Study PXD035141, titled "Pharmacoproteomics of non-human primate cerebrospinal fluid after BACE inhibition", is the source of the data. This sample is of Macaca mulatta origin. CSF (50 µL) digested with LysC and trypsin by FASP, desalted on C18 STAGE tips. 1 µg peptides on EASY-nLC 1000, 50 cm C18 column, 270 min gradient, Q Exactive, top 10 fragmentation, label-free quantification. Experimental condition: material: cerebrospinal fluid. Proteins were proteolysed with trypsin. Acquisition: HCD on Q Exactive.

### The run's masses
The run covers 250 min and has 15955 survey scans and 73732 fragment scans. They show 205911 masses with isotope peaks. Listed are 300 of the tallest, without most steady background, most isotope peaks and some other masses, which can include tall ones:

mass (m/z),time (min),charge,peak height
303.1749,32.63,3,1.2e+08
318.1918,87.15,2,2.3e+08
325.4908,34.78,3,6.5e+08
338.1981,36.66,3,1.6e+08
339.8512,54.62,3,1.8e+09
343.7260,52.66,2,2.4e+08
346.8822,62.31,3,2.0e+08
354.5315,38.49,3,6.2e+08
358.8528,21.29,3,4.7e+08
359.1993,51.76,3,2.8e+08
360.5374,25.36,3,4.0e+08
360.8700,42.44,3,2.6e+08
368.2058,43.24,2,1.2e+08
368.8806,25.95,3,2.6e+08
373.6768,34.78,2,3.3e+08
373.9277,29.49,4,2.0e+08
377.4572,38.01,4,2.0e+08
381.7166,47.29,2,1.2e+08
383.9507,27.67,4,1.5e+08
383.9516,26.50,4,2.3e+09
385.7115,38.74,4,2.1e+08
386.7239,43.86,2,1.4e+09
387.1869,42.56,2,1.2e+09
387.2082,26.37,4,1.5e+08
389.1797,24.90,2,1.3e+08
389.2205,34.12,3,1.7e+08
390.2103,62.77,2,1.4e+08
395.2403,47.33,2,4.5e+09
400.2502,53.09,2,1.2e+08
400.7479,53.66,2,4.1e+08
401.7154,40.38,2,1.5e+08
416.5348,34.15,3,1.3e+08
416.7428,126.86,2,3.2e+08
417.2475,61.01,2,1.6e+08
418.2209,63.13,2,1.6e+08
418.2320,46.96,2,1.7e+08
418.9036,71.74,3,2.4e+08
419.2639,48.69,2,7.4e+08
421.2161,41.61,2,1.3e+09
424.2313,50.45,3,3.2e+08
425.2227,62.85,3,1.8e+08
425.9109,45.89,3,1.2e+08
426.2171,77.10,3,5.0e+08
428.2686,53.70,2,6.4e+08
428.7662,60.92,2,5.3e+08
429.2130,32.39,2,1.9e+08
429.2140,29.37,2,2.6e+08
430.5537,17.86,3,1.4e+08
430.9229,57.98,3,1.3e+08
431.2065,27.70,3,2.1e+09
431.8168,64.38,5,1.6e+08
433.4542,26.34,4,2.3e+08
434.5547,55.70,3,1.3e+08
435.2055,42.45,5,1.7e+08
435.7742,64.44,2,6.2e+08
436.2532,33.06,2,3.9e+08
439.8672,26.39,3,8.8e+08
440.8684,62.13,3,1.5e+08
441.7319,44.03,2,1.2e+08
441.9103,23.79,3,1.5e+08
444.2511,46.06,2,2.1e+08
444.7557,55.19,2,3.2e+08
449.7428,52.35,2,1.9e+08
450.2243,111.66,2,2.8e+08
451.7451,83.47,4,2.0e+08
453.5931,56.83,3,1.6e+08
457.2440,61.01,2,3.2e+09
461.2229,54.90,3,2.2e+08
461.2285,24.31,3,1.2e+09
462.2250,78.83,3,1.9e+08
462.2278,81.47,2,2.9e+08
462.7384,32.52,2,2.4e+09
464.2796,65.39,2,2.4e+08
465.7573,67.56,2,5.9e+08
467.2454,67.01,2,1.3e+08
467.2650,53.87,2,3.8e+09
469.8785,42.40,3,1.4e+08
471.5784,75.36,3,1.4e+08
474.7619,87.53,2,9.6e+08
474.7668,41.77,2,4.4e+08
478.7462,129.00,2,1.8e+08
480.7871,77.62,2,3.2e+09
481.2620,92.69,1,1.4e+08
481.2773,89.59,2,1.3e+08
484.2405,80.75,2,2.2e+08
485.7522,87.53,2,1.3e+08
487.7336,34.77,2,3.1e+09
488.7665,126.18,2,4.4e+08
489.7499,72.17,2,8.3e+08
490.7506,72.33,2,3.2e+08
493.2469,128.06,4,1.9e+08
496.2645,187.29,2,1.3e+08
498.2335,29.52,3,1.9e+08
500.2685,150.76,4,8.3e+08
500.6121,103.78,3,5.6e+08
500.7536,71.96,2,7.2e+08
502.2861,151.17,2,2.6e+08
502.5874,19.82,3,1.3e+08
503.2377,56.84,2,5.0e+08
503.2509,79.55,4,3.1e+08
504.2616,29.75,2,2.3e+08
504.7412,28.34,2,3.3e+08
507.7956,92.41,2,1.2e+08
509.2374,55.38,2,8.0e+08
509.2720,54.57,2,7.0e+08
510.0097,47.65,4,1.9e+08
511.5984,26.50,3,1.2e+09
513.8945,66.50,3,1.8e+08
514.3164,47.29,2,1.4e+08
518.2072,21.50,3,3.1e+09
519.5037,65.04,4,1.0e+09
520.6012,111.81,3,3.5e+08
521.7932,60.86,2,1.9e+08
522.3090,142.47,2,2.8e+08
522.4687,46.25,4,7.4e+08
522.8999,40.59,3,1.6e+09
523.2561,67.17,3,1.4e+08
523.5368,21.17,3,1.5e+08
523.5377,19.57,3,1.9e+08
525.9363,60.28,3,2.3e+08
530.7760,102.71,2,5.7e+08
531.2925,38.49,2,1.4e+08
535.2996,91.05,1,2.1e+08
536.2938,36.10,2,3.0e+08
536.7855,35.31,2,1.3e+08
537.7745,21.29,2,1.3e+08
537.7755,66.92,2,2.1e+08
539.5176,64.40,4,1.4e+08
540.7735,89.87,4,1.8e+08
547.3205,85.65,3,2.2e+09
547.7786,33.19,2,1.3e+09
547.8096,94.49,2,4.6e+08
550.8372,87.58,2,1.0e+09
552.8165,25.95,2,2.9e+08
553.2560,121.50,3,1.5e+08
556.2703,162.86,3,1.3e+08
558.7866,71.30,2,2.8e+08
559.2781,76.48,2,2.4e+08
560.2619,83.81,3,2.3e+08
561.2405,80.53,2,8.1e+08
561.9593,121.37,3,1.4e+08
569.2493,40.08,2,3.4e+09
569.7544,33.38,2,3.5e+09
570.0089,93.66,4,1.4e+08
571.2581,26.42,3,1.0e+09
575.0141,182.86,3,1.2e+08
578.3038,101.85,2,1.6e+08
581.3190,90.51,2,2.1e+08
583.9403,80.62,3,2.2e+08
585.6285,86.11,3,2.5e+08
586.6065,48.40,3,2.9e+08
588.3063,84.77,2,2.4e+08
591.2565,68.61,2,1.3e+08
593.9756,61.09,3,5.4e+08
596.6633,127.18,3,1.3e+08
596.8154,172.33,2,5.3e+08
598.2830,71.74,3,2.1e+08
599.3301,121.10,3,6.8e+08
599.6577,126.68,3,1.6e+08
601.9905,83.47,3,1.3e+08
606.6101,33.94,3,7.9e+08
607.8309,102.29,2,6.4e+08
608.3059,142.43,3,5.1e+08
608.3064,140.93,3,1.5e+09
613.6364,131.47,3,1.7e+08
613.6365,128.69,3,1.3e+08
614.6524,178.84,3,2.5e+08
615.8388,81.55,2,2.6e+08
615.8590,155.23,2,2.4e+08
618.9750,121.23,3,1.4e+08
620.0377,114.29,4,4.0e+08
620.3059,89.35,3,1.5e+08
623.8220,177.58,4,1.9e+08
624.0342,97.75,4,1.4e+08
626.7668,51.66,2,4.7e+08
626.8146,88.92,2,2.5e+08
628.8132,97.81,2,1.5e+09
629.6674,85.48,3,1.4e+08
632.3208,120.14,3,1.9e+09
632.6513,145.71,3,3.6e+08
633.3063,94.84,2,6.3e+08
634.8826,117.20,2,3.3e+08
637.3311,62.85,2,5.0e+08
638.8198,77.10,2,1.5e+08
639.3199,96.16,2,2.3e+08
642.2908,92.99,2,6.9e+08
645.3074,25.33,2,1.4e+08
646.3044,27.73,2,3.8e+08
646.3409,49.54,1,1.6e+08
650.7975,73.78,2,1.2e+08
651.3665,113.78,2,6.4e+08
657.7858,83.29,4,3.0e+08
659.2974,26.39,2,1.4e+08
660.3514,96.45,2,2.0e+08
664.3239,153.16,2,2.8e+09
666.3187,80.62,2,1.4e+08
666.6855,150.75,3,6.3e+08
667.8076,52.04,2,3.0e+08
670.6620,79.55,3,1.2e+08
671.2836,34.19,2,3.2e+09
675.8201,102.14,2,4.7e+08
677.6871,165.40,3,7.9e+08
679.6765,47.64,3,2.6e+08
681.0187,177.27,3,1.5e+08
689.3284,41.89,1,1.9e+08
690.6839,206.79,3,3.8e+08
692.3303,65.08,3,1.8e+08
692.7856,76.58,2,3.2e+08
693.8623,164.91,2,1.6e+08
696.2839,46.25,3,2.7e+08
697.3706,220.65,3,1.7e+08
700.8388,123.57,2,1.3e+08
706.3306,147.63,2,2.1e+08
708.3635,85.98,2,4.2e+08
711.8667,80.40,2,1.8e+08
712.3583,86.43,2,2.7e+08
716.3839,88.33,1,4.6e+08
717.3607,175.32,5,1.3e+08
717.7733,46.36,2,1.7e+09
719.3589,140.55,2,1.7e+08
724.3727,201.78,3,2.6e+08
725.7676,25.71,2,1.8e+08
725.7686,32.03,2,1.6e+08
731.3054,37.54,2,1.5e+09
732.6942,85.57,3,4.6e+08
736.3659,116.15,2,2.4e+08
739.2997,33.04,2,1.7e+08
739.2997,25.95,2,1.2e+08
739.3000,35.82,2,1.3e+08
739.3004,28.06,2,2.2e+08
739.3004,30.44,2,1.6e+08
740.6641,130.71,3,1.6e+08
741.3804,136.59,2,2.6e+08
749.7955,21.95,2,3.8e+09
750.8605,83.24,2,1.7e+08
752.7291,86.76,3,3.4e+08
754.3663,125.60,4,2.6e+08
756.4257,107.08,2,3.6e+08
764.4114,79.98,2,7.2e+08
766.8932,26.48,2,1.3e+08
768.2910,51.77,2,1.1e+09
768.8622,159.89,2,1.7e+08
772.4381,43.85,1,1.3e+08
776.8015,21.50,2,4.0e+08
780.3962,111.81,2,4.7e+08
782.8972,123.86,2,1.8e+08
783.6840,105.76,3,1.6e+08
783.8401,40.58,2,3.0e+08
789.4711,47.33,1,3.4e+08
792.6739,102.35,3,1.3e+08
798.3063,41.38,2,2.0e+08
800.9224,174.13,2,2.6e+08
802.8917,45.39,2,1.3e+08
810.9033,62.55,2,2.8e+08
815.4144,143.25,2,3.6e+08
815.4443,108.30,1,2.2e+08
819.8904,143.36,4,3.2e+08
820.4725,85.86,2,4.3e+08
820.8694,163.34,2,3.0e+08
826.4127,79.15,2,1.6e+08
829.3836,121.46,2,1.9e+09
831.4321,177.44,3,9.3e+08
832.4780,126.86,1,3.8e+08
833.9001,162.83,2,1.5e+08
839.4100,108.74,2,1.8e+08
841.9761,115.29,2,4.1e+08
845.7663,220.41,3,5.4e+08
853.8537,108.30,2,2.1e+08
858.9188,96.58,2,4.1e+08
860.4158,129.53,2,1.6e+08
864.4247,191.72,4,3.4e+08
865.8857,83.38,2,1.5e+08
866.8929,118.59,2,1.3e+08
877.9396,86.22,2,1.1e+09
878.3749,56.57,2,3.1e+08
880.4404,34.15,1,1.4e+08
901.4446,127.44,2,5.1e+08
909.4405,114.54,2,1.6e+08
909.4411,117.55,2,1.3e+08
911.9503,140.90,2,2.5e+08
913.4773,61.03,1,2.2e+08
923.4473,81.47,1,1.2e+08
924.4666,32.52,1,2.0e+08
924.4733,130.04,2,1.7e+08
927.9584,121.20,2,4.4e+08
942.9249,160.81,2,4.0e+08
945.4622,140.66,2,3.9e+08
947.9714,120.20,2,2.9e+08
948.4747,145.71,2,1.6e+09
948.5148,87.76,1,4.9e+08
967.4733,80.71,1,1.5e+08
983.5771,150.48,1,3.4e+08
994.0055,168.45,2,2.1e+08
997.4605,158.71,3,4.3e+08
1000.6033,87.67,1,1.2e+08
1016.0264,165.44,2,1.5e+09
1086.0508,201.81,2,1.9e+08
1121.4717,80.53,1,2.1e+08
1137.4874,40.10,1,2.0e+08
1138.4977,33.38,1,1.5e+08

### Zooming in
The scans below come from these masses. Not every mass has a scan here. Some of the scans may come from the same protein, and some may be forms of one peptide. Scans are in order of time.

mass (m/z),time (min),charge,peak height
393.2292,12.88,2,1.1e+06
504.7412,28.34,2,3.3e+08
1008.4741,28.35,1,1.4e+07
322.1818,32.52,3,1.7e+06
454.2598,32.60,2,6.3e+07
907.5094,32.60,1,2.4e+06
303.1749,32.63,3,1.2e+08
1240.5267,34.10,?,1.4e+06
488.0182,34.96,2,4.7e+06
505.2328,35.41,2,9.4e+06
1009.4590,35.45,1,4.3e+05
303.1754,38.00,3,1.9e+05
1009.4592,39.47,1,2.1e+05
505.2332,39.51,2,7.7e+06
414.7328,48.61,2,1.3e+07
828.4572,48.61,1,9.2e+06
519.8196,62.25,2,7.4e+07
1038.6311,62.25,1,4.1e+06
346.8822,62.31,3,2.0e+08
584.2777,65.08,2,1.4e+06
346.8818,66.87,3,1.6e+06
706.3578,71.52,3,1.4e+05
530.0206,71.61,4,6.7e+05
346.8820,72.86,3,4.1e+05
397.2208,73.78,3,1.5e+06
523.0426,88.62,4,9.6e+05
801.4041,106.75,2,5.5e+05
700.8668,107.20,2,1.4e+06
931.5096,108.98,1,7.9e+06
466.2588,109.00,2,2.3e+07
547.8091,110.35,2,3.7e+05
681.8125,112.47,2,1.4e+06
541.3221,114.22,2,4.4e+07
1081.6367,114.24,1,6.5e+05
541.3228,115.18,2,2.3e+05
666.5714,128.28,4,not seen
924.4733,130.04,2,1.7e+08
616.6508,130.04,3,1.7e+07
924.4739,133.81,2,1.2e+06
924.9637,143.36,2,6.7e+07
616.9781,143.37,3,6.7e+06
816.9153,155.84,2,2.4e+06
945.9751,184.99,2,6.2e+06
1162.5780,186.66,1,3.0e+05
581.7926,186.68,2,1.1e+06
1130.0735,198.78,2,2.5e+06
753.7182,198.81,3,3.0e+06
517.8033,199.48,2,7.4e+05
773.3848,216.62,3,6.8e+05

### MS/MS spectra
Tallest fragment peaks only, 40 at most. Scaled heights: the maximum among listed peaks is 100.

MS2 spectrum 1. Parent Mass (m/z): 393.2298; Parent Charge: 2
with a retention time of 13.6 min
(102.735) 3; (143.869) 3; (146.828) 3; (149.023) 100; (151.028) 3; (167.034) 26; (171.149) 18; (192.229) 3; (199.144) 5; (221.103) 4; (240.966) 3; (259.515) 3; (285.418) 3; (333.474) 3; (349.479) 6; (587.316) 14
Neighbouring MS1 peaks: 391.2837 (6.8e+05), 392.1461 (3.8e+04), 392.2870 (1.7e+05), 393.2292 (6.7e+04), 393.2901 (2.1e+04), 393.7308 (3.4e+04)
Interpretation: VVNPTQK
P(correct): 60%
Alternatives: nothing close
Labelled peaks:
ion	m/z
a2	171.149
b2	199.144
y5	587.316

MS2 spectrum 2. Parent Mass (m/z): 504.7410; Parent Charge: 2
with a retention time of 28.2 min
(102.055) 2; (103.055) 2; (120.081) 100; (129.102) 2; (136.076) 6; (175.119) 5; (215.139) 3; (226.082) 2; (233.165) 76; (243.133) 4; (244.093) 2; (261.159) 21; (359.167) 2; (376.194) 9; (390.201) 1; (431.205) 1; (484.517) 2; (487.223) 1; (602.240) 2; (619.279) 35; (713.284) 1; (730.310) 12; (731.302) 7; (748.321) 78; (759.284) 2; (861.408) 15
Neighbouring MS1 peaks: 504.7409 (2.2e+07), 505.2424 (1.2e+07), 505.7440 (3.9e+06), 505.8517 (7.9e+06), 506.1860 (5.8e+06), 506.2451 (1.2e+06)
Interpretation: FLENENSR
P(correct): 99%
Alternatives: nothing close
Labelled peaks:
ion	m/z
immonium E	102.055
immonium F	120.081
y1	175.119
int LE-CO	215.139
int EN-H2O	226.082
a2	233.165
int LE	243.133
int EN	244.093
b2	261.159
y3-NH3	359.167
y3	376.194
b3	390.201
y7++	431.205
b4-NH3	487.223
y5	619.279
b6-NH3	730.310
y6-NH3	731.302
y6	748.321
y7	861.408

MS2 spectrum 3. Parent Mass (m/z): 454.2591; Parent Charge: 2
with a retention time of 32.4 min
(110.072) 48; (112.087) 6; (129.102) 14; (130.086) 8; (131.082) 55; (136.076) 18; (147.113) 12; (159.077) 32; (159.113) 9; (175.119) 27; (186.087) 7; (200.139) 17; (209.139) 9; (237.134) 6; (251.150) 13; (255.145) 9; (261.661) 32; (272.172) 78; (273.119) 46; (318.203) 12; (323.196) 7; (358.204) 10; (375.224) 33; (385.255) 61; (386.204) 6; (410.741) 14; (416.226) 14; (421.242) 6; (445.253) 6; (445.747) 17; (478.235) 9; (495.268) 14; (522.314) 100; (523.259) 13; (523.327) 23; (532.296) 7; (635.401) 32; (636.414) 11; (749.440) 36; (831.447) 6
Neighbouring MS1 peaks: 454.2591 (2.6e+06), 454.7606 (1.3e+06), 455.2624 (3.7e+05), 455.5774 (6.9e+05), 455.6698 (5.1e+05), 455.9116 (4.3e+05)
Interpretation: SANLHLPR
P(correct): 99%
Alternatives: nothing close
Labelled peaks:
ion	m/z
immonium H	110.072
immonium R-NH3	112.087
a2	131.082
b2	159.077
y1	175.119
int AN	186.087
int LH	251.150
y2-NH3	255.145
y4++	261.661
y2	272.172
b3	273.119
y5++	318.203
y6++	375.224
y3	385.255
b4	386.204
y7++	410.741
precursor-H2O++	445.253
precursor-NH3++	445.747
a5	495.268
y4	522.314
b5	523.259
y5	635.401
y6	749.440

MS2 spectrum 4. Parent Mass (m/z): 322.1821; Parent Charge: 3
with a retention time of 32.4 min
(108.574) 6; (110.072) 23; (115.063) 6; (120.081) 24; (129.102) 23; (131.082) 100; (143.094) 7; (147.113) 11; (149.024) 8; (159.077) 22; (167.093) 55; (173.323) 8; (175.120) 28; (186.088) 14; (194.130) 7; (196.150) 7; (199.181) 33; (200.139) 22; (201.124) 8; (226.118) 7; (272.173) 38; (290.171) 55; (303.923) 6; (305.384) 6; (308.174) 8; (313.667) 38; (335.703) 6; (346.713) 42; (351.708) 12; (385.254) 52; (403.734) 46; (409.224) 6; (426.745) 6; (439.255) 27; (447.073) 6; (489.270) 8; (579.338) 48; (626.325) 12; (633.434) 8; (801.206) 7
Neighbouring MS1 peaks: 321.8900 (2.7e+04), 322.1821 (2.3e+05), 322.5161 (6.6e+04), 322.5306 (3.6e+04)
Against scan 3, this peptide measures about 57.02 Da heavier. Shared peaks include scan 3's b2, y1, y2 and y3. Shifted by that mass, divided by the ion's charge: scan 3's y4 to 579.338, y4++ to 290.171, y5++ to 346.713, y6++ to 403.734, y7++ to 439.255.
Interpretation: SANLH[Carbamidomethyl]LPR
P(correct): 90%
Alternatives: nothing close
Labelled peaks:
ion	m/z
immonium H	110.072
a2	131.082
b2	159.077
y1	175.120
int AN	186.088
y2	272.173
y4++	290.171
int LH[Carbamidomethyl]	308.174
y5++	346.713
y3	385.254
y6++	403.734
y7++	439.255
y4	579.338

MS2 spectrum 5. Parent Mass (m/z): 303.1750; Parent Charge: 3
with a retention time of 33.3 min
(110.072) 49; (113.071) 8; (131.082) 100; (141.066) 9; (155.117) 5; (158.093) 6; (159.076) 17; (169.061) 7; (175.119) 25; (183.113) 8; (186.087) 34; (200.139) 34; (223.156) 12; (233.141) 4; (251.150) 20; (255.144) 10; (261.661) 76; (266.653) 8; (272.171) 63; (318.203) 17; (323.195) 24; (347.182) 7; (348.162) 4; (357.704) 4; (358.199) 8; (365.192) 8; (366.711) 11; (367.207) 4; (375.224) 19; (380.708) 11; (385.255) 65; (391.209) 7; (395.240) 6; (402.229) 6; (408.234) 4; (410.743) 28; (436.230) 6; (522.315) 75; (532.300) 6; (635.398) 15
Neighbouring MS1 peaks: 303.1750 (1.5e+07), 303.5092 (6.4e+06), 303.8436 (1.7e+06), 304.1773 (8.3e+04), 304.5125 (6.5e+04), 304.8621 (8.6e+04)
Same neutral mass as scan 3, in a different charge state. The peaks in common include that scan's y2, y3, y4, y4++, y5, y5++, y6++ and y7++.
Interpretation: SANLHLPR
P(correct): 99%
Alternatives: nothing close
Labelled peaks:
ion	m/z
immonium H	110.072
a2	131.082
b2-H2O	141.066
y1-NH3	158.093
b2	159.076
y1	175.119
int AN	186.087
int LH-CO	223.156
int LH	251.150
y2-NH3	255.144
y4++	261.661
y2	272.171
y5++	318.203
b7-H2O++	358.199
int NLH	365.192
y6-NH3++	366.711
b7++	367.207
y6++	375.224
y3	385.255
y7-NH3++	402.229
y7++	410.743
int ANLH	436.230
y4	522.315
y5	635.398

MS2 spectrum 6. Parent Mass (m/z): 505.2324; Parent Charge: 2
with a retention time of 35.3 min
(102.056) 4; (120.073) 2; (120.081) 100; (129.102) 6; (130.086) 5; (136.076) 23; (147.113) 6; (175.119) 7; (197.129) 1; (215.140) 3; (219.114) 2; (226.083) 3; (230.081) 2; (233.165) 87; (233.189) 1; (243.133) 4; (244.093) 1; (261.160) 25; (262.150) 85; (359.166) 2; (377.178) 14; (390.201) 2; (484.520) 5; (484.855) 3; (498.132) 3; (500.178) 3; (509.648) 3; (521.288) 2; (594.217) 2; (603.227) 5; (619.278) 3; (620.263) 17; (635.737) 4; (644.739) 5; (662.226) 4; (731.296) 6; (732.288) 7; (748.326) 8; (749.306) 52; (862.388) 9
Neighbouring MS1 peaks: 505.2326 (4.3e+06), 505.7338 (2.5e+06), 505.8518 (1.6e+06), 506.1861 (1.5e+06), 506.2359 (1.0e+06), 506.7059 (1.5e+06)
Compared with scan 2, the neutral mass is about 0.98 Da heavier. Shared peaks include that scan's b2, b3 and y1. Shifted by that mass: that scan's y3 to 377.178, y5 to 620.263, y6 to 749.306, y7 to 862.388.
Interpretation: FLENEN[Deamidated]SR
P(correct): 99%
Alternatives: nothing close
Labelled peaks:
ion	m/z
immonium E	102.056
immonium F	120.081
y1	175.119
int LE-CO	215.140
int EN-H2O	226.083
a2	233.165
int LE	243.133
int EN	244.093
b2	261.160
y2	262.150
y3-H2O	359.166
y3	377.178
b3	390.201
y5	620.263
y6	749.306
y7	862.388

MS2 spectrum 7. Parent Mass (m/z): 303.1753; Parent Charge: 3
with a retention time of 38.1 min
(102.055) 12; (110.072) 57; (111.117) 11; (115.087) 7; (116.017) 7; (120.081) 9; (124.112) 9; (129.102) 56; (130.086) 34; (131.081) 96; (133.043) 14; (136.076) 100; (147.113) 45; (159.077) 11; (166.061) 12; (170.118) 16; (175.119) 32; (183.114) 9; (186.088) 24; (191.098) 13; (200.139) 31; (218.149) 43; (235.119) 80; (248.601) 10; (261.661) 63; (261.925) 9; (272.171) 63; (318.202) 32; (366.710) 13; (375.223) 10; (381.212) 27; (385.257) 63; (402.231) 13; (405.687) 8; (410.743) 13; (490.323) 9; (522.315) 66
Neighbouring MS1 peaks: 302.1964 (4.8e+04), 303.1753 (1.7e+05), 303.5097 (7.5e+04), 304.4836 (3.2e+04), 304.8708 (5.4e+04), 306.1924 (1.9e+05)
The same neutral mass as scan 3, in a different charge state, but 6 min later. The peaks in common include scan 3's y1, y2, y3, y4, y4++, y5++, y6++ and y7++.
Interpretation: SANLHLPR
P(correct): 99%
Alternatives: nothing close
Labelled peaks:
ion	m/z
immonium H	110.072
a2	131.081
b2	159.077
y1	175.119
int AN	186.088
y4++	261.661
y2	272.171
y5++	318.202
y6-NH3++	366.710
y6++	375.223
y3	385.257
y7-NH3++	402.231
y7++	410.743
y4	522.315

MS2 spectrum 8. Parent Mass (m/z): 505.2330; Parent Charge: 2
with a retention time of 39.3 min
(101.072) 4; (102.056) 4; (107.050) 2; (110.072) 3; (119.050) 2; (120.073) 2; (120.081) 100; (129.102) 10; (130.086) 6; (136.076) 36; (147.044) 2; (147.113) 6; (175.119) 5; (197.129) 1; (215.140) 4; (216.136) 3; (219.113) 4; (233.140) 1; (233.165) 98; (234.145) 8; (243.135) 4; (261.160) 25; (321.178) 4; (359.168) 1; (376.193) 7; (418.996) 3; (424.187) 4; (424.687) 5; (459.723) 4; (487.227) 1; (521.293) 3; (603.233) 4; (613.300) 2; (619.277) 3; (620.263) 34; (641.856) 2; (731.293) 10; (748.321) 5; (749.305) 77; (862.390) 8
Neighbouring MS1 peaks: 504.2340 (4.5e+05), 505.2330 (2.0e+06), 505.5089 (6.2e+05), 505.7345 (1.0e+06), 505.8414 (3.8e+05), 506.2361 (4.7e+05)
The same precursor as scan 6, but 4 min later. A modification may sit on another residue here, which would move the fragments between the two sites. The peaks in common include scan 6's b2, y1, y5, y6 and y7.
Interpretation: FLEN[Deamidated]ENSR
P(correct): 98%
Alternatives: nothing close
Labelled peaks:
ion	m/z
immonium E	102.056
immonium F	120.081
y1	175.119
int LE-CO	215.140
a2	233.165
int LE	243.135
b2	261.160
y3-NH3	359.168
y3	376.193
y4-H2O	487.227
y5-NH3	603.233
y5	620.263
b6-NH3	731.293
b6	748.321
y6	749.305
y7	862.390

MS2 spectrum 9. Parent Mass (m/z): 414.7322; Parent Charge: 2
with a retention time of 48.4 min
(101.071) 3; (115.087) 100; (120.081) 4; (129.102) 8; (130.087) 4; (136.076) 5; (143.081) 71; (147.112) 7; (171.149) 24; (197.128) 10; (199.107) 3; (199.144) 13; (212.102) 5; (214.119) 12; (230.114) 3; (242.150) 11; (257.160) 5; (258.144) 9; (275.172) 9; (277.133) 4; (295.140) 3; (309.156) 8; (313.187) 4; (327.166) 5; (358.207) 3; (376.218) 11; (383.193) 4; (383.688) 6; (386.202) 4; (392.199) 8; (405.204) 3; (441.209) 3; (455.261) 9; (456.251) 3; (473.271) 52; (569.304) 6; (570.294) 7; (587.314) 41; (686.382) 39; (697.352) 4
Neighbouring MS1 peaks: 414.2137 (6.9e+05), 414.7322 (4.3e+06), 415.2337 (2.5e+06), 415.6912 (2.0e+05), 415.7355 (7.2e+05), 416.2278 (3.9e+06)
Interpretation: [Carbamyl]-VVNPTQK
P(correct): 85%
Alternatives: nothing close
Labelled peaks:
ion	m/z
immonium Q	101.071
a1	115.087
y1-H2O	129.102
y1-NH3	130.087
b1	143.081
y1	147.112
int PT	199.107
int NP	212.102
int VN	214.119
int TQ	230.114
b2	242.150
y2-H2O	257.160
y2-NH3	258.144
y2	275.172
int PTQ-H2O	309.156
int PTQ	327.166
y3-H2O	358.207
y3	376.218
int NPTQ	441.209
y4-H2O	455.261
y4	473.271
y5-H2O	569.304
y5	587.314
y6	686.382

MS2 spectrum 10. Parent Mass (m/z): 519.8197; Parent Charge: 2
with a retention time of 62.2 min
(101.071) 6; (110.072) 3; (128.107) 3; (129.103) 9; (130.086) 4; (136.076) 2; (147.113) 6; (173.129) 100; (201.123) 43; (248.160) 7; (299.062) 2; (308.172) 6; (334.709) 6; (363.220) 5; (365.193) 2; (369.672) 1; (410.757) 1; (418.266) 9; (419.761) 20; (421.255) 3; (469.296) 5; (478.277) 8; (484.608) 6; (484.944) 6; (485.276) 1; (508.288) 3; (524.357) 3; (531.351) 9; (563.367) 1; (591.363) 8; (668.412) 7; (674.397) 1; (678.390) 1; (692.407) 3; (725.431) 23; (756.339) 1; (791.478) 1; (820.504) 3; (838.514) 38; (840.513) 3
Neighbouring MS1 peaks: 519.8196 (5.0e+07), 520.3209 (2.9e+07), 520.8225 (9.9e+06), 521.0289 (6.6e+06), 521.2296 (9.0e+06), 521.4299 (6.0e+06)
Interpretation: TVLGHLGITK
P(correct): 99%
Alternatives: nothing close
Labelled peaks:
ion	m/z
immonium H	110.072
y1-H2O	129.103
y1-NH3	130.086
y1	147.113
a2	173.129
b2	201.123
y2	248.160
int LGH	308.172
y6++	334.709
y7++	363.220
int GHLG	365.193
y8-H2O++	410.757
y4	418.266
y8++	419.761
int LGHL	421.255
y9++	469.296
b5	508.288
y5	531.351
y6	668.412
b7	678.390
y7	725.431
b8	791.478
y8-H2O	820.504
y8	838.514

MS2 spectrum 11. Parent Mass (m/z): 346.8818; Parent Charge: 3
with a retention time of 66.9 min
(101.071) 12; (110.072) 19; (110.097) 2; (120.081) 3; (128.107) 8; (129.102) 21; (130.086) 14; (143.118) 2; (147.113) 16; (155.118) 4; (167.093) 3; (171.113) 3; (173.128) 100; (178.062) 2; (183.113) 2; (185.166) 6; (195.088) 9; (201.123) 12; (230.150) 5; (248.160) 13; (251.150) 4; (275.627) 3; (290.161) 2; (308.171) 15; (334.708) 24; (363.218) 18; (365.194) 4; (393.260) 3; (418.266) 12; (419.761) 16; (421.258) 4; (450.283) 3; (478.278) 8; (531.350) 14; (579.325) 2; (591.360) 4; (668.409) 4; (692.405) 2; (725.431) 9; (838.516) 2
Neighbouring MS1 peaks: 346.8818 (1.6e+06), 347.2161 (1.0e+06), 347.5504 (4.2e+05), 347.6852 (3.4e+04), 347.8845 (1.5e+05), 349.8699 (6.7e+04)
Same neutral mass as scan 10, at another charge, but 5 min later. The peaks in common include scan 10's y4, y5, y6, y6++, y7, y7++, y8 and y8++.
Interpretation: TVLGHLGITK
P(correct): 99%
Alternatives: nothing close
Labelled peaks:
ion	m/z
immonium H	110.072
y1-H2O	129.102
y1-NH3	130.086
int LG-CO	143.118
y1	147.113
int GH-CO	167.093
int LG	171.113
a2	173.128
b2-H2O	183.113
int GH	195.088
b2	201.123
y2-H2O	230.150
y2	248.160
int HL	251.150
int LGH	308.171
y6++	334.708
y7++	363.218
int GHLG	365.194
y4	418.266
y8++	419.761
int LGHL	421.258
y5	531.350
y6	668.409
y7	725.431
y8	838.516

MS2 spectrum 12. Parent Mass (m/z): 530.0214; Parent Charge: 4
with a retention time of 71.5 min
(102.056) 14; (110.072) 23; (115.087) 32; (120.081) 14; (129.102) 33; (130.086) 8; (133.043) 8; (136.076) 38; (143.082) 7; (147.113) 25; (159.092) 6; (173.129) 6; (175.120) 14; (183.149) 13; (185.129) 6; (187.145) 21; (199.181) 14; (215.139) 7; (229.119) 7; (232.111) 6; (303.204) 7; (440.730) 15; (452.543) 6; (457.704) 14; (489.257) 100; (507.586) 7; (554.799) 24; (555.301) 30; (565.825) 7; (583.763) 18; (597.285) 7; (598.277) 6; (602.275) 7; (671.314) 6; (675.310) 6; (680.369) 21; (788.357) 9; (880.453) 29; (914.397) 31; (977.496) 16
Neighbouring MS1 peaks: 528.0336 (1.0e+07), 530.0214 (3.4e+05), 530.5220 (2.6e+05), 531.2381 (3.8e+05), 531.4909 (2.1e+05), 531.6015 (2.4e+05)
Interpretation: AANREENEILPPDHLN[Deamidated]GVK
P(correct): 85%
Alternatives: nothing close
Labelled peaks:
ion	m/z
immonium E	102.056
immonium H	110.072
a2	115.087
y1-H2O	129.102
y1-NH3	130.086
b2	143.082
y1	147.113
int LN[Deamidated]	229.119
y3	303.204
y8++	440.730
b8++	457.704
y9++	489.257
b6	671.314
int PPDHLN[Deamidated]	675.310
y8	880.453
b8	914.397

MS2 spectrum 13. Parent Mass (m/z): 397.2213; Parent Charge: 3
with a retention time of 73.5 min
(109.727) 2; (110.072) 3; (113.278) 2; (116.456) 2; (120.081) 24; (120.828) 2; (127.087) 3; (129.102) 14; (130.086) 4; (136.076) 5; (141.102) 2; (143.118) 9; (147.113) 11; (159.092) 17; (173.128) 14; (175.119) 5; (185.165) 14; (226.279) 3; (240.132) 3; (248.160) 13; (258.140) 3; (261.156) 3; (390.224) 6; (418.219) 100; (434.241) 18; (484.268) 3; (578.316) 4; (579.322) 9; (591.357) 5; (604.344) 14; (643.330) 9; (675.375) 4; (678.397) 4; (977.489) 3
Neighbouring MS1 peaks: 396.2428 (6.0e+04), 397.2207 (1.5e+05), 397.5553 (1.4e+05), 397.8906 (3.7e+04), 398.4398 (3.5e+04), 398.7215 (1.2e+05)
Interpretation: RFGGPAGLWTK
P(correct): 99%
Alternatives: nothing close
Labelled peaks:
ion	m/z
immonium F	120.081
y1-H2O	129.102
y1-NH3	130.086
y1	147.113
immonium W	159.092
y2	248.160
b5++	258.140
a4	390.224
b4	418.219
y3	434.241
y5	604.344
b7	643.330
y6	675.375

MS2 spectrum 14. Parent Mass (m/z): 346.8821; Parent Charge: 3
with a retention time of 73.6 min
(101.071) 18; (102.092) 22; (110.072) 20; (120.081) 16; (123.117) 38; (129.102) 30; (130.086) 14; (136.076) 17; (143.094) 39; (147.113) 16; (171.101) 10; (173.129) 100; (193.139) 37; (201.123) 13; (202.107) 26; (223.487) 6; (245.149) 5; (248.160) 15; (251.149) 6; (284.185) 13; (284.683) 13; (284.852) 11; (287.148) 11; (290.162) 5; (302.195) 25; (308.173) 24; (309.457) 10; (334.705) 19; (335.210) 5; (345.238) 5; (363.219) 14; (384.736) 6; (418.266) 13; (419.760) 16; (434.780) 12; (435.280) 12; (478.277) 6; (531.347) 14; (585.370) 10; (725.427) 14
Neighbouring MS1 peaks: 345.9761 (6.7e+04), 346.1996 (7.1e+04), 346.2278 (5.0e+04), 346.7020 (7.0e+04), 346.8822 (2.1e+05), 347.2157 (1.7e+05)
Same neutral mass as scan 10, in a different charge state, but 11 min later. Shared peaks include scan 10's y1, y2, y4, y5, y6++, y7, y7++ and y8++.
Interpretation: TVLGHLGITK
P(correct): 99%
Alternatives: nothing close
Labelled peaks:
ion	m/z
immonium H	110.072
y1-H2O	129.102
y1-NH3	130.086
y1	147.113
a2	173.129
b2	201.123
y2	248.160
int LGH	308.173
y6++	334.705
y7++	363.219
y4	418.266
y8++	419.760
y5	531.347
y7	725.427

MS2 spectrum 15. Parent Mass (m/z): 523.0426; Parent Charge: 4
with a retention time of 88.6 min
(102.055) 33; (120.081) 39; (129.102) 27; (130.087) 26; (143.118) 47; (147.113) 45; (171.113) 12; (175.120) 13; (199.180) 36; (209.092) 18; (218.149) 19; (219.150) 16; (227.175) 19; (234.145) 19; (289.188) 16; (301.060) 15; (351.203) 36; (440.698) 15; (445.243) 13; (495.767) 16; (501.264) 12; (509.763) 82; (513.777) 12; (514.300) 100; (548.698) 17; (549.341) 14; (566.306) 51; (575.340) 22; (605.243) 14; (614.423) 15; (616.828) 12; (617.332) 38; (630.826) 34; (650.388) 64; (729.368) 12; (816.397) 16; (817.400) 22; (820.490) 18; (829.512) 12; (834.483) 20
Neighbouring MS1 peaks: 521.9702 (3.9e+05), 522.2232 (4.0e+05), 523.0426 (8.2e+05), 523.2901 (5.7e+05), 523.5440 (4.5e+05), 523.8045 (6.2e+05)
Interpretation: RPPGRPGGGGELENTLQLIK
P(correct): 90%
Alternatives: nothing close
Labelled peaks:
ion	m/z
immonium E	102.055
y1-H2O	129.102
y1-NH3	130.087
y1	147.113
b10++	445.243
b11++	509.763
b12++	566.306
y5	614.423
b13++	630.826
b15-H2O++	729.368
y7	829.512

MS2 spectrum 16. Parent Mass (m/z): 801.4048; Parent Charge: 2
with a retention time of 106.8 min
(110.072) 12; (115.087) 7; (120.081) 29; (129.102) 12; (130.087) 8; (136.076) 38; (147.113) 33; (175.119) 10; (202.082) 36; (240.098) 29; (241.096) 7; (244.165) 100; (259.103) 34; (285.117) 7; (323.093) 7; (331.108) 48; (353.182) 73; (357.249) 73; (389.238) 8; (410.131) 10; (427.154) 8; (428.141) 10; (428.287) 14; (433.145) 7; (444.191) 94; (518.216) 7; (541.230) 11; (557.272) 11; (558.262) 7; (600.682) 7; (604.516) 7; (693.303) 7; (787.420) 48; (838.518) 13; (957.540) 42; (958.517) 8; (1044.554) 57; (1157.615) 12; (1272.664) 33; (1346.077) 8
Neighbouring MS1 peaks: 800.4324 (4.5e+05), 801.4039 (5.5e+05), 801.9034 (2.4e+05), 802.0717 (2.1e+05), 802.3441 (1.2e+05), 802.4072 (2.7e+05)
Interpretation: SNGADLSGITEEAPLK
P(correct): 99%
Alternatives: nothing close
Labelled peaks:
ion	m/z
y1-H2O	129.102
y1-NH3	130.087
y1	147.113
b2	202.082
b3-H2O	241.096
b3	259.103
y3	357.249
b5-H2O	427.154
b5-NH3	428.141
y4	428.287
b6-NH3	541.230
y7	787.420
y10	1044.554
y12	1272.664

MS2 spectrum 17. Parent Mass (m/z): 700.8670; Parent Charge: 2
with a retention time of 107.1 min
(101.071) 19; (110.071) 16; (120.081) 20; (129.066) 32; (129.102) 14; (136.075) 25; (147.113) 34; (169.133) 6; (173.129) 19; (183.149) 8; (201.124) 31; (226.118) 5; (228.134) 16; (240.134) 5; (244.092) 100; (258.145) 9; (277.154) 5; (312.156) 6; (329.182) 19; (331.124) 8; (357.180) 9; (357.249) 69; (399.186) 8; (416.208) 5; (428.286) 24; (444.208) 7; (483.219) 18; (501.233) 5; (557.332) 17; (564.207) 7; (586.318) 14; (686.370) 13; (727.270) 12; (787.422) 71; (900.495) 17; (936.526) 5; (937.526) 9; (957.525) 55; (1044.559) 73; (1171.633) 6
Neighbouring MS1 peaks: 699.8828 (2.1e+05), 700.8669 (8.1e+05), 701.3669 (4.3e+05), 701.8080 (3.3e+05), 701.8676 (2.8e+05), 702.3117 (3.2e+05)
Compared with scan 16, this peptide measures about 201.08 Da lighter. Recurring here: scan 16's y1, y3, y4, y7 and y10.
Interpretation: GADLSGITEEAPLK
P(correct): 99%
Alternatives: nothing close
Labelled peaks:
ion	m/z
a2	101.071
b2	129.066
y1-H2O	129.102
y1	147.113
int LS-CO	173.129
int LS	201.124
int LSG-H2O	240.134
b3	244.092
int LSG	258.145
a4	329.182
b4	357.180
y3	357.249
y4	428.286
b5	444.208
b6-H2O	483.219
b6	501.233
y5	557.332
y6	686.370
y7	787.422
y8	900.495
y9	957.525
y10	1044.559

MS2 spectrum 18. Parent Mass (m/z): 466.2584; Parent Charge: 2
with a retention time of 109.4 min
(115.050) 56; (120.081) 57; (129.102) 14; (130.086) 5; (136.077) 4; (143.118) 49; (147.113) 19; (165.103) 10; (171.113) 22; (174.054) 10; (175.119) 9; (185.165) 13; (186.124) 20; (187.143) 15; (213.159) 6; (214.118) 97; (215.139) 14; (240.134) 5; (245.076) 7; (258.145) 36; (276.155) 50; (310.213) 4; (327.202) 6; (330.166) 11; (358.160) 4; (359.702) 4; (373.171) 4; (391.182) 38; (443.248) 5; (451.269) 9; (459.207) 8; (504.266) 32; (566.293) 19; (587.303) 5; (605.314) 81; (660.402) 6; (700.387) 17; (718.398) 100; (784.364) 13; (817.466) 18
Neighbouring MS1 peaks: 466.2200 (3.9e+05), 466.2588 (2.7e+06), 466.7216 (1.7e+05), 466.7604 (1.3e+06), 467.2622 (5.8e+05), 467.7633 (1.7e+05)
Interpretation: [Carbamyl]-AVLTIDEK
P(correct): 90%
Alternatives: nothing close
Labelled peaks:
ion	m/z
b1	115.050
y1-H2O	129.102
y1-NH3	130.086
y1	147.113
int VL-CO	185.165
a2	186.124
int LT-CO	187.143
int VL	213.159
b2	214.118
int LT	215.139
int DE	245.076
y2-H2O	258.145
y2	276.155
b3	327.202
int TID	330.166
int IDE	358.160
y6++	359.702
y3-H2O	373.171
y3	391.182
int LTID	443.248
int TIDE	459.207
y4	504.266
y5-H2O	587.303
y5	605.314
y6-H2O	700.387
y6	718.398
y7	817.466

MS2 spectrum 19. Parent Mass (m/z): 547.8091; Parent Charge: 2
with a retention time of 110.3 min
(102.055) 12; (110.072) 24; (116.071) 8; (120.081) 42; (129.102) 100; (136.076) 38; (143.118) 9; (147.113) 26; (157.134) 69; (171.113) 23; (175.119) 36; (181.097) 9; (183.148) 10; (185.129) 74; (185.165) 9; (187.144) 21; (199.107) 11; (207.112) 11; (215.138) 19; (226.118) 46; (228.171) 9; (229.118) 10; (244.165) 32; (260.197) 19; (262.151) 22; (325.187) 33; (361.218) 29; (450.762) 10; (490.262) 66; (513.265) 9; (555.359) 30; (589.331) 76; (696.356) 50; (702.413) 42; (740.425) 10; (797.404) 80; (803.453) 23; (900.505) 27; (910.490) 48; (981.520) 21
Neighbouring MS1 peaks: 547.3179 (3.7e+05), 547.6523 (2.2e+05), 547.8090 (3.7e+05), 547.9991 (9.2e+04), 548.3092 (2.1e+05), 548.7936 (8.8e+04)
Interpretation: LAITGTYDLK
P(correct): 99%
Alternatives: nothing close
Labelled peaks:
ion	m/z
y1-H2O	129.102
immonium Y	136.076
y1	147.113
a2	157.134
b2	185.129
y2	260.197
y6	696.356
y7	797.404
y8	910.490
y9	981.520
Likely interfering peptide: KVPQVSTPTLVEVSR, charge 3, m/z 547.32; its peaks: y1 175.119, b2 228.171, y2 262.151, y3 361.218, y4 490.262, y5 589.331, y6 702.413, b7 740.425

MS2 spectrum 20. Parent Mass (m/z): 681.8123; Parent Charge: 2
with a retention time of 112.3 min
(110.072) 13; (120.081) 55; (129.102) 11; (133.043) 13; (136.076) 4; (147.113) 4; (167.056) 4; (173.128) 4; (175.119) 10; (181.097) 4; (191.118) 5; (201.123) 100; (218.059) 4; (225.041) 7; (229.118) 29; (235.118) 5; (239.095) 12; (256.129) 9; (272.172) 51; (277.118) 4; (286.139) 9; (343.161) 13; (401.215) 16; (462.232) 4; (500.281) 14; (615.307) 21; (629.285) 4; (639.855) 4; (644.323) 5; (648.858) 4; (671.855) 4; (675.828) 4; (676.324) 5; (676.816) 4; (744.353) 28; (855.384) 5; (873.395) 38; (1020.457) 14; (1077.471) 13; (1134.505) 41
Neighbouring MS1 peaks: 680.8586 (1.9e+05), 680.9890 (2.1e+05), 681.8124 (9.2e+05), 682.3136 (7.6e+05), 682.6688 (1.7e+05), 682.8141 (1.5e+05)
Interpretation: DLGGFEEDVEPR
P(correct): 99%
Alternatives: nothing close
Labelled peaks:
ion	m/z
immonium F	120.081
y1	175.119
a2	201.123
b2	229.118
y2	272.172
int FE	277.118
b3	286.139
b4	343.161
y3	401.215
y4	500.281
y5	615.307
y6	744.353
y7-H2O	855.384
y7	873.395
y8	1020.457
y10	1134.505

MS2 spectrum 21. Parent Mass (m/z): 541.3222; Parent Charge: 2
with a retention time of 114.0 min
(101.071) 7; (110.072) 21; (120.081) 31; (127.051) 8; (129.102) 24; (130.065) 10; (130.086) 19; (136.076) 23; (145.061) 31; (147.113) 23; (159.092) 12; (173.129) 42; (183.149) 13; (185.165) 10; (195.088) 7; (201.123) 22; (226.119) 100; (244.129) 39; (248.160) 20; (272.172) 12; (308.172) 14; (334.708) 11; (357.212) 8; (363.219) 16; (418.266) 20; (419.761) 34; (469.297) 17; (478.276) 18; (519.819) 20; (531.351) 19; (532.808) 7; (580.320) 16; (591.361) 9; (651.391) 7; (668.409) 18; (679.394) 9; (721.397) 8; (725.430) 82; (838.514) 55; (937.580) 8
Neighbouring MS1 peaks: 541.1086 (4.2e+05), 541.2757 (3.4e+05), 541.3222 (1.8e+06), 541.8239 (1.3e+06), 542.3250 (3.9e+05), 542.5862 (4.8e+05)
Against scan 10, the neutral mass is about 43.00 Da heavier. The peaks in common include scan 10's y5, y6, y6++, y7, y7++, y8, y8++ and y9++. Moved by the same mass: scan 10's b2 to 244.129, b7 to 721.397.
Interpretation: [Carbamyl]-TVLGHLGITK
P(correct): 90%
Alternatives: nothing close
Labelled peaks:
ion	m/z
immonium H	110.072
y1-H2O	129.102
y1-NH3	130.086
b1	145.061
y1	147.113
int GH	195.088
b2-H2O	226.119
b2	244.129
y2	248.160
int LGH	308.172
y6++	334.708
b3	357.212
y7++	363.219
y4	418.266
y8++	419.761
y9++	469.297
y5	531.351
precursor-NH3++	532.808
y6	668.409
b7	721.397
y7	725.430
y8	838.514
y9	937.580

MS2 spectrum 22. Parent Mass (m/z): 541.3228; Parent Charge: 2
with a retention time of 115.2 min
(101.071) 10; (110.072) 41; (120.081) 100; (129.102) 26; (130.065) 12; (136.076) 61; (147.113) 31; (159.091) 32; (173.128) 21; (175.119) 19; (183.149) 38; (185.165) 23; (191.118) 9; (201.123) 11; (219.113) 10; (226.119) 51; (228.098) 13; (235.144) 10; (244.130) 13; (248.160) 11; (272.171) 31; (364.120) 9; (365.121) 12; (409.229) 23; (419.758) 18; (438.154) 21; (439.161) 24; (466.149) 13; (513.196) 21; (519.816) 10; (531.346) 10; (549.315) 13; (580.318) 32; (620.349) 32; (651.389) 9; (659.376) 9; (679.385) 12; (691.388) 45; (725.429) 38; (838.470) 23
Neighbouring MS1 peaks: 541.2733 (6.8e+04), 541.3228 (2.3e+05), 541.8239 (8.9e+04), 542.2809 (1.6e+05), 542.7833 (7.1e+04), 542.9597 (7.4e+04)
The same precursor as scan 21. Shared peaks include scan 21's b2, y1, y2, y5, y7 and y8++.
Interpretation: [Carbamyl]-TVLGHLGITK
P(correct): 90%
Alternatives: nothing close
Labelled peaks:
ion	m/z
immonium H	110.072
y1-H2O	129.102
y1	147.113
b2-H2O	226.119
b2	244.130
y2	248.160
y8++	419.758
y5	531.346
y6-NH3	651.389
y7	725.429

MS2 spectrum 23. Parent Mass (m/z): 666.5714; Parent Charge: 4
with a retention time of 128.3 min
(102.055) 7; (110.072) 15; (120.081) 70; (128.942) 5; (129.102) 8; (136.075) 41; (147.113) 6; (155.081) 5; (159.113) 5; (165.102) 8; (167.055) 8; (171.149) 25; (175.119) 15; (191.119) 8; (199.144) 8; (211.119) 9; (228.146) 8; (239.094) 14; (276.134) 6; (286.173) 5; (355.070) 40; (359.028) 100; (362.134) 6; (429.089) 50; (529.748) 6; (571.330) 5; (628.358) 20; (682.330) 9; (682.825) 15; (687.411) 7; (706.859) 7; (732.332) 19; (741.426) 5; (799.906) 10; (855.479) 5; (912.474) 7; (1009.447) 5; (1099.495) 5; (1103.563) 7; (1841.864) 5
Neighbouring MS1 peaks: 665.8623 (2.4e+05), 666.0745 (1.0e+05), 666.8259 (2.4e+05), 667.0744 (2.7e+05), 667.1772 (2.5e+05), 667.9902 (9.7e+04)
Interpretation: RHFIQDTC[Carbamidomethyl]LYEC[Carbamidomethyl]SPNLGPWIR isolated at M+1
P(correct): 90%
Alternatives: nothing close
Labelled peaks:
ion	m/z
immonium E	102.055
immonium H	110.072
immonium F	120.081
immonium Y	136.075
y1	175.119
y4++	286.173
b8++	529.748
y4	571.330
y5	628.358
b11++	732.332
y6	741.426
y7	855.479
b16-NH3++	1009.447

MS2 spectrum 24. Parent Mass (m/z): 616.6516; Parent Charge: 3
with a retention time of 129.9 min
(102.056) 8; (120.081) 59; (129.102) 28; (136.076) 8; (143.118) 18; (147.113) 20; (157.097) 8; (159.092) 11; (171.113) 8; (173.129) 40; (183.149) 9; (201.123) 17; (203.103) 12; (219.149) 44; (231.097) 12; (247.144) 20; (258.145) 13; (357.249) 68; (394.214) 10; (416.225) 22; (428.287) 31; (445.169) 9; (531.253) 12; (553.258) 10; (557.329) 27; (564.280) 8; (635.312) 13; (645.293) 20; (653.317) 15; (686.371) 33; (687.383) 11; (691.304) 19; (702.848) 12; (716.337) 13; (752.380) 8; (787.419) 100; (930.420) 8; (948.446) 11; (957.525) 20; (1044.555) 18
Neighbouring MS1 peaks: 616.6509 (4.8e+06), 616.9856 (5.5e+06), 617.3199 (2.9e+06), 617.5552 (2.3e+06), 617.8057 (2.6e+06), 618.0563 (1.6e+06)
Relative to scan 16, this peptide measures about 246.14 Da heavier. Recurring here: scan 16's y1, y3, y4, y7 and y10.
Interpretation: VFSNGADLSGITEEAPLK
P(correct): 99%
Alternatives: nothing close
Labelled peaks:
ion	m/z
immonium E	102.056
immonium F	120.081
y1-H2O	129.102
int GI-CO	143.118
y1	147.113
int GI	171.113
int TE-CO	203.103
a2	219.149
int TE	231.097
b2	247.144
y3	357.249
y7++	394.214
y4	428.287
y5	557.329
y6	686.371
b7	691.304
y7	787.419
b10	948.446
y9	957.525
y10	1044.555
Likely interfering peptide: SLGISPFHEHAEVVFTANDSGPR, charge 4, m/z 617.55; its peaks: b2 201.123, b3 258.145, y4 416.225, y5 531.253, y6 645.293, y7 716.337

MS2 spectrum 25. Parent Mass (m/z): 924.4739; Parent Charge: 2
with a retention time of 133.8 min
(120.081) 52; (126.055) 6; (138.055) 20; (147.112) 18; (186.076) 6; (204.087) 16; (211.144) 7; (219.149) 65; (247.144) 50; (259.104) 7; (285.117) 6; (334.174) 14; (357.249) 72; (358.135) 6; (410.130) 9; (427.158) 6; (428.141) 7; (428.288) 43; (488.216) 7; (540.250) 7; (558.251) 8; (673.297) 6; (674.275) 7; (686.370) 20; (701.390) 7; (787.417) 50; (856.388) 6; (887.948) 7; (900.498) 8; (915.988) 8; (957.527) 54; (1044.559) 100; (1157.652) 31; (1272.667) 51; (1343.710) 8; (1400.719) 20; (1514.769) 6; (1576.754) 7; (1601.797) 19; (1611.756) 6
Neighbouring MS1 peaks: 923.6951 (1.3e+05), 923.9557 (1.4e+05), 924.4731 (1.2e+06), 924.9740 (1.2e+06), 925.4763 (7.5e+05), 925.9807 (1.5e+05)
Same neutral mass as scan 24, at another charge, but 4 min later. Shared peaks include that scan's b2, y1, y3, y4, y6, y7, y9 and y10.
Interpretation: VFSNGADLSGITEEAPLK
P(correct): 99%
Alternatives: nothing close
Labelled peaks:
ion	m/z
immonium F	120.081
y1	147.112
int PL	211.144
a2	219.149
b2	247.144
int SNG	259.104
b3	334.174
y3	357.249
int NGAD	358.135
y4	428.288
b5-NH3	488.216
b7-H2O	673.297
b7-NH3	674.275
y6	686.370
y7	787.417
y8	900.498
y9	957.527
y10	1044.559
y11	1157.652
y12	1272.667
y13	1343.710
y14	1400.719
y15	1514.769
y16	1601.797

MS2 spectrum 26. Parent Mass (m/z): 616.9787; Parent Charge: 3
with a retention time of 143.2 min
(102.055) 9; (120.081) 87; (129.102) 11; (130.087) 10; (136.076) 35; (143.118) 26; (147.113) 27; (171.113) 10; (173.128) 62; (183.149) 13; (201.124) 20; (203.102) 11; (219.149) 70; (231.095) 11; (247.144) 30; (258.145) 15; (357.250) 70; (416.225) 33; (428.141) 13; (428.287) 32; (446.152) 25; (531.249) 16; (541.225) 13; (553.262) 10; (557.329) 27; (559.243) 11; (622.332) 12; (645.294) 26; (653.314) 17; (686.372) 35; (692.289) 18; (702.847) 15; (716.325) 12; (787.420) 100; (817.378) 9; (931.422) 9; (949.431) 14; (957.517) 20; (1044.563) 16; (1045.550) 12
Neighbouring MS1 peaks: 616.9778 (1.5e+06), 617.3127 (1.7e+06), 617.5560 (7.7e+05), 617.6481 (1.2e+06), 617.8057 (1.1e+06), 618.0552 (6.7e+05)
Relative to scan 25, the neutral mass is about 0.98 Da heavier. Shared peaks include scan 25's b2, y1, y3, y4, y6, y7, y9 and y10.
Interpretation: VFSN[Deamidated]GADLSGITEEAPLK
P(correct): 90%
Alternatives: nothing close
Labelled peaks:
ion	m/z
immonium E	102.055
immonium F	120.081
y1-H2O	129.102
y1-NH3	130.087
int GI-CO	143.118
y1	147.113
int GI	171.113
int LS-CO	173.128
int LS	201.124
int TE-CO	203.102
a2	219.149
int TE	231.095
b2	247.144
int LSG	258.145
y3	357.250
y4	428.287
y5	557.329
y6	686.372
b7	692.289
y7	787.420
b10-H2O	931.422
b10	949.431
y9	957.517
y10	1044.563

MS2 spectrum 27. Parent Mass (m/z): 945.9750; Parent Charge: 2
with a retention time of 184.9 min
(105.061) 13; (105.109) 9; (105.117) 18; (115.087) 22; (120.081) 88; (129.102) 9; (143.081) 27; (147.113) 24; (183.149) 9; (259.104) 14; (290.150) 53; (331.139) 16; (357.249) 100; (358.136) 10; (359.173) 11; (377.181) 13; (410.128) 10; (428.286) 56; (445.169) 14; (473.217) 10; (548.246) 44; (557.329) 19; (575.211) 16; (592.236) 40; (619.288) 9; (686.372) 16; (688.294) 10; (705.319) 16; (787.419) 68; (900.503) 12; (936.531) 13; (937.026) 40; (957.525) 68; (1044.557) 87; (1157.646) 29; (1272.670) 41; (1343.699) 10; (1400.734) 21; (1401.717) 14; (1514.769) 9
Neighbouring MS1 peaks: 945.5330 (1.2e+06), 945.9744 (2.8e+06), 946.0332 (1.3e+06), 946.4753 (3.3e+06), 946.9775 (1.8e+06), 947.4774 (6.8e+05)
Relative to scan 25, this peptide measures about 43.00 Da heavier. Recurring here: scan 25's y8, y9, y10, y11, y12, y13, y14 and y15. Moved by the same mass: that scan's b2 to 290.150, b3 to 377.181.
Interpretation: [Carbamyl]-VFSNGADLSGITEEAPLK
P(correct): 85%
Alternatives: nothing close
Labelled peaks:
ion	m/z
a1	115.087
immonium F	120.081
y1-H2O	129.102
b1	143.081
y1	147.113
int SNG	259.104
b2	290.150
y3	357.249
int NGAD	358.136
b3-H2O	359.173
b3	377.181
y4	428.286
b4-H2O	473.217
b5	548.246
y5	557.329
b6	619.288
y6	686.372
y7	787.419
y8	900.503
y9	957.525
y10	1044.557
y11	1157.646
y12	1272.670
y13	1343.699
y14	1400.734
y15	1514.769

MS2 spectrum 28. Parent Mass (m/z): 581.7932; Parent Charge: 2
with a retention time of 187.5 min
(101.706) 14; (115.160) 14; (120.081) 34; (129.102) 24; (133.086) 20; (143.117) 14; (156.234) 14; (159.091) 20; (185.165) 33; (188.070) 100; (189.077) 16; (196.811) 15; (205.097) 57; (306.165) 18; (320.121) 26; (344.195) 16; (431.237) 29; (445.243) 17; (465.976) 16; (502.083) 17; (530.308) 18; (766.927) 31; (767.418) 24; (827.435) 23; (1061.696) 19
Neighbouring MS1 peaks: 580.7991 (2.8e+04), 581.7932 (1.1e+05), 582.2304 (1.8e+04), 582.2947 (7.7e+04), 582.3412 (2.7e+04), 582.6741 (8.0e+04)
Interpretation: TPFVVEVADW
P(correct): 90%
Alternatives: nothing close
Labelled peaks:
ion	m/z
immonium F	120.081
immonium W	159.091
y1	205.097
y2	320.121
int PFV	344.195
b4	445.243

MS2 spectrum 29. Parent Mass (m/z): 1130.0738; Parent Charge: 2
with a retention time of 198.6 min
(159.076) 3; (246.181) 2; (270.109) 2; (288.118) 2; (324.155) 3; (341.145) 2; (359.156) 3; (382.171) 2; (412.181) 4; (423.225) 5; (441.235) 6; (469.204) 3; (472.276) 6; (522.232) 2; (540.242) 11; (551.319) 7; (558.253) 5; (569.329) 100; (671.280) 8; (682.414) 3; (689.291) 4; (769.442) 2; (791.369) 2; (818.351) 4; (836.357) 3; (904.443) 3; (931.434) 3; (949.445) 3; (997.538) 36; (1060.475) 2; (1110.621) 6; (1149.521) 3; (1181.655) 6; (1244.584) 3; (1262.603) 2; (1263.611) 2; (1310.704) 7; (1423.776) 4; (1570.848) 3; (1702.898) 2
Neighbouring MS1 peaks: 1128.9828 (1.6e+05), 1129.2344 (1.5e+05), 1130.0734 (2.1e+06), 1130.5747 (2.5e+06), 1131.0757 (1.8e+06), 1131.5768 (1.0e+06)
Interpretation: GTEAAGAMFLEAIPMSIPPEVK
P(correct): 99%
Alternatives: nothing close
Labelled peaks:
ion	m/z
b2	159.076
y2	246.181
b3-H2O	270.109
b3	288.118
int PPE	324.155
b4-H2O	341.145
b4	359.156
b5-H2O	412.181
int PPEV	423.225
b6-H2O	469.204
y4	472.276
b7-H2O	540.242
y5-H2O	551.319
b7	558.253
y5	569.329
b8-H2O	671.280
y6	682.414
b8	689.291
y7	769.442
b9-H2O	818.351
b9	836.357
b10-H2O	931.434
b10	949.445
y9	997.538
b11-H2O	1060.475
y10	1110.621
b12	1149.521
y11	1181.655
b13-H2O	1244.584
b13	1262.603
b13 13C	1263.611
y12	1310.704
y13	1423.776
y14	1570.848

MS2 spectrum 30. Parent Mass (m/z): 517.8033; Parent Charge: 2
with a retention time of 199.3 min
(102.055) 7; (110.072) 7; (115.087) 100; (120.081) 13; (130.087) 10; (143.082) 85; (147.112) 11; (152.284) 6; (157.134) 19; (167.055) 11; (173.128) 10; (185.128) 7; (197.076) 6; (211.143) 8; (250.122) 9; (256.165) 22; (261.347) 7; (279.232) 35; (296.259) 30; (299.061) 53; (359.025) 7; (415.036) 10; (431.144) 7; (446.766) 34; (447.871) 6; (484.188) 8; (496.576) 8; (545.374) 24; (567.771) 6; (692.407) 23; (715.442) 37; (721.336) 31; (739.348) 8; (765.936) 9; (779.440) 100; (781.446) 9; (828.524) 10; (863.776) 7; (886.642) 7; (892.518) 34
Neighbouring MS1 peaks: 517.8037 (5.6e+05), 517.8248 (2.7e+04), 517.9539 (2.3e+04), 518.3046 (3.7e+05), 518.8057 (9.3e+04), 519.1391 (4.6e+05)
Interpretation: AALRESFLK
P(correct): 75%
Alternatives: nothing close
Labelled peaks:
ion	m/z
immonium E	102.055
a2	115.087
immonium F	120.081
y1-NH3	130.087
b2	143.082
y1	147.112
int AL-CO	157.134
int AL	185.128
b3	256.165
y7++	446.766
y6	779.440
y7	892.518

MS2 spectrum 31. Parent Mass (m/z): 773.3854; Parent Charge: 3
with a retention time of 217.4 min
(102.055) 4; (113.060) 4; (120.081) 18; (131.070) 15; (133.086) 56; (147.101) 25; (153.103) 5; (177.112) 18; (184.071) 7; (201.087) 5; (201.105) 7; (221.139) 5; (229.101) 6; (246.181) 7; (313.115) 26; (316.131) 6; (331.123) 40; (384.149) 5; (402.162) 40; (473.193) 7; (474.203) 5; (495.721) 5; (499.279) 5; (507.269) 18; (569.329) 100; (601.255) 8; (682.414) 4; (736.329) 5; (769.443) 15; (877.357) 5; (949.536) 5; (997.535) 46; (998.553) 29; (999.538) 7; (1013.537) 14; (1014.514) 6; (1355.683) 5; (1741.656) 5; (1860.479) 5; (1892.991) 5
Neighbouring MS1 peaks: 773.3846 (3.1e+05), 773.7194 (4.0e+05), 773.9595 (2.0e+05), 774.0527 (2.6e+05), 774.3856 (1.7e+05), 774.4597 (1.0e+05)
Interpretation: [Carbamyl]-GTEAAGAM[Oxidation]FLEAIPMSIPPEVK
P(correct): 25%
Alternatives: [Carbamyl]-GTEAAGAMFLEAIPM[Oxidation]SIPPEVK [10%]
Labelled peaks for the leading candidate:
ion	m/z
immonium E	102.055
immonium F	120.081
b2-H2O	184.071
int EA	201.087
int PM-CO	201.105
int PM	229.101
y2	246.181
b3-H2O	313.115
int PMS	316.131
b3	331.123
b4-H2O	384.149
b4	402.162
b5	473.193
y9++	499.279
y5	569.329
b7	601.255
y6	682.414
y7	769.443
b9-H2O	877.357
y9	997.535

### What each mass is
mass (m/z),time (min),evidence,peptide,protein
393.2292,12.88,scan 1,VVNPTQK (uncertain),"SERPINA1, if the peptide is right"
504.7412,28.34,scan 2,FLENENSR,SERPINA1
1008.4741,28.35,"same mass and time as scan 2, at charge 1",FLENENSR,SERPINA1
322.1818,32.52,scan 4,SANLH[Carbamidomethyl]LPR,SERPINA1
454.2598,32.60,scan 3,SANLHLPR,SERPINA1
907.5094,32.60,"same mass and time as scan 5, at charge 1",SANLHLPR,SERPINA1
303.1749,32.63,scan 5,SANLHLPR,SERPINA1
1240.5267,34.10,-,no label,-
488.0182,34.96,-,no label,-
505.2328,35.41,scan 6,FLENEN[Deamidated]SR,SERPINA1
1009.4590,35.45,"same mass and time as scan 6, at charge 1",FLENEN[Deamidated]SR,SERPINA1
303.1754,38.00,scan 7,SANLHLPR,SERPINA1
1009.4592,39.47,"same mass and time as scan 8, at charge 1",FLEN[Deamidated]ENSR,SERPINA1
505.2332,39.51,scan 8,FLEN[Deamidated]ENSR,SERPINA1
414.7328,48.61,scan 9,[Carbamyl]-VVNPTQK,SERPINA1
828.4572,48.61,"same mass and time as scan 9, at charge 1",[Carbamyl]-VVNPTQK,SERPINA1
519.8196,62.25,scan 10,TVLGHLGITK,SERPINA1
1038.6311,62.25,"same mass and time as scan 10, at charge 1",TVLGHLGITK,SERPINA1
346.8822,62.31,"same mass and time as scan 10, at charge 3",TVLGHLGITK,SERPINA1
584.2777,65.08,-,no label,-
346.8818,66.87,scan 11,TVLGHLGITK,SERPINA1
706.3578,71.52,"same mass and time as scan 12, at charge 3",AANREENEILPPDHLN[Deamidated]GVK,SDF4
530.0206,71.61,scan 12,AANREENEILPPDHLN[Deamidated]GVK,SDF4
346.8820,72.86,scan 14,TVLGHLGITK,SERPINA1
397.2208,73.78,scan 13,RFGGPAGLWTK,OLFML3
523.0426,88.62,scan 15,RPPGRPGGGGELENTLQLIK,OLFML3
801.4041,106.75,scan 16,SNGADLSGITEEAPLK,SERPINA1
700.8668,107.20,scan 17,GADLSGITEEAPLK,SERPINA1
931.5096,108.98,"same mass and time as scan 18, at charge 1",[Carbamyl]-AVLTIDEK,SERPINA1
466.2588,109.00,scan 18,[Carbamyl]-AVLTIDEK,SERPINA1
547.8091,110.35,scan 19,LAITGTYDLK,SERPINA1
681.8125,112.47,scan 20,DLGGFEEDVEPR,SDF4
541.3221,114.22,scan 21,[Carbamyl]-TVLGHLGITK,SERPINA1
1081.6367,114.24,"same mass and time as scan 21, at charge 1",[Carbamyl]-TVLGHLGITK,SERPINA1
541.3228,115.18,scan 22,[Carbamyl]-TVLGHLGITK,SERPINA1
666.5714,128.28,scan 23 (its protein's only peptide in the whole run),RHFIQDTC[Carbamidomethyl]LYEC[Carbamidomethyl]SPNLGPWIR isolated at M+1,FOLR2 (rests on one peptide)
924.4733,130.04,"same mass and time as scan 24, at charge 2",VFSNGADLSGITEEAPLK,SERPINA1
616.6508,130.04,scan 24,VFSNGADLSGITEEAPLK,SERPINA1
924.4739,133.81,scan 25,VFSNGADLSGITEEAPLK,SERPINA1
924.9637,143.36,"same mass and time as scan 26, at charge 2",VFSN[Deamidated]GADLSGITEEAPLK,SERPINA1
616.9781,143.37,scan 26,VFSN[Deamidated]GADLSGITEEAPLK,SERPINA1
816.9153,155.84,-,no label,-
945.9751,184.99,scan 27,[Carbamyl]-VFSNGADLSGITEEAPLK,SERPINA1
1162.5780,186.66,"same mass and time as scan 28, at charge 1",TPFVVEVADW,PPIC
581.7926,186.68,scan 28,TPFVVEVADW,PPIC
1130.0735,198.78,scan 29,GTEAAGAMFLEAIPMSIPPEVK,SERPINA1
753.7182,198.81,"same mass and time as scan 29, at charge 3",GTEAAGAMFLEAIPMSIPPEVK,SERPINA1
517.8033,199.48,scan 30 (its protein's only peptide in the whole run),AALRESFLK (uncertain),"Spectrin beta, non-erythrocytic 5 (G7MWY1), if the peptide is right (rests on one peptide)"
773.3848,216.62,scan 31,[Carbamyl]-GTEAAGAM[Oxidation]FLEAIPMSIPPEVK (only a guess),"SERPINA1, if the peptide is right"

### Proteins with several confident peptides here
- Scans 2, 3, 4, 5, 6, 7, 8, 9, 10, 11, 14, 16, 17, 18, 19, 21, 22, 24, 25, 26, 27 and 29: 10 peptides of Alpha-1-antitrypsin (SERPINA1, F6U0C8). These scans cover residues 339-392, 400-429 and 452-458 of its 458 residues. Scans 1 and 31 may belong here too.
- Scans 12 and 20: 2 peptides of 45 kDa calcium-binding protein (SDF4, A0A5F7ZVE3). These scans cover residues 48-66 and 86-97 of its 484 residues.
- Scans 13 and 15: 2 peptides of Homeodomain interacting protein kinase 1 (OLFML3, F7FB04). These scans cover residues 150-160 and 224-243 of its 406 residues.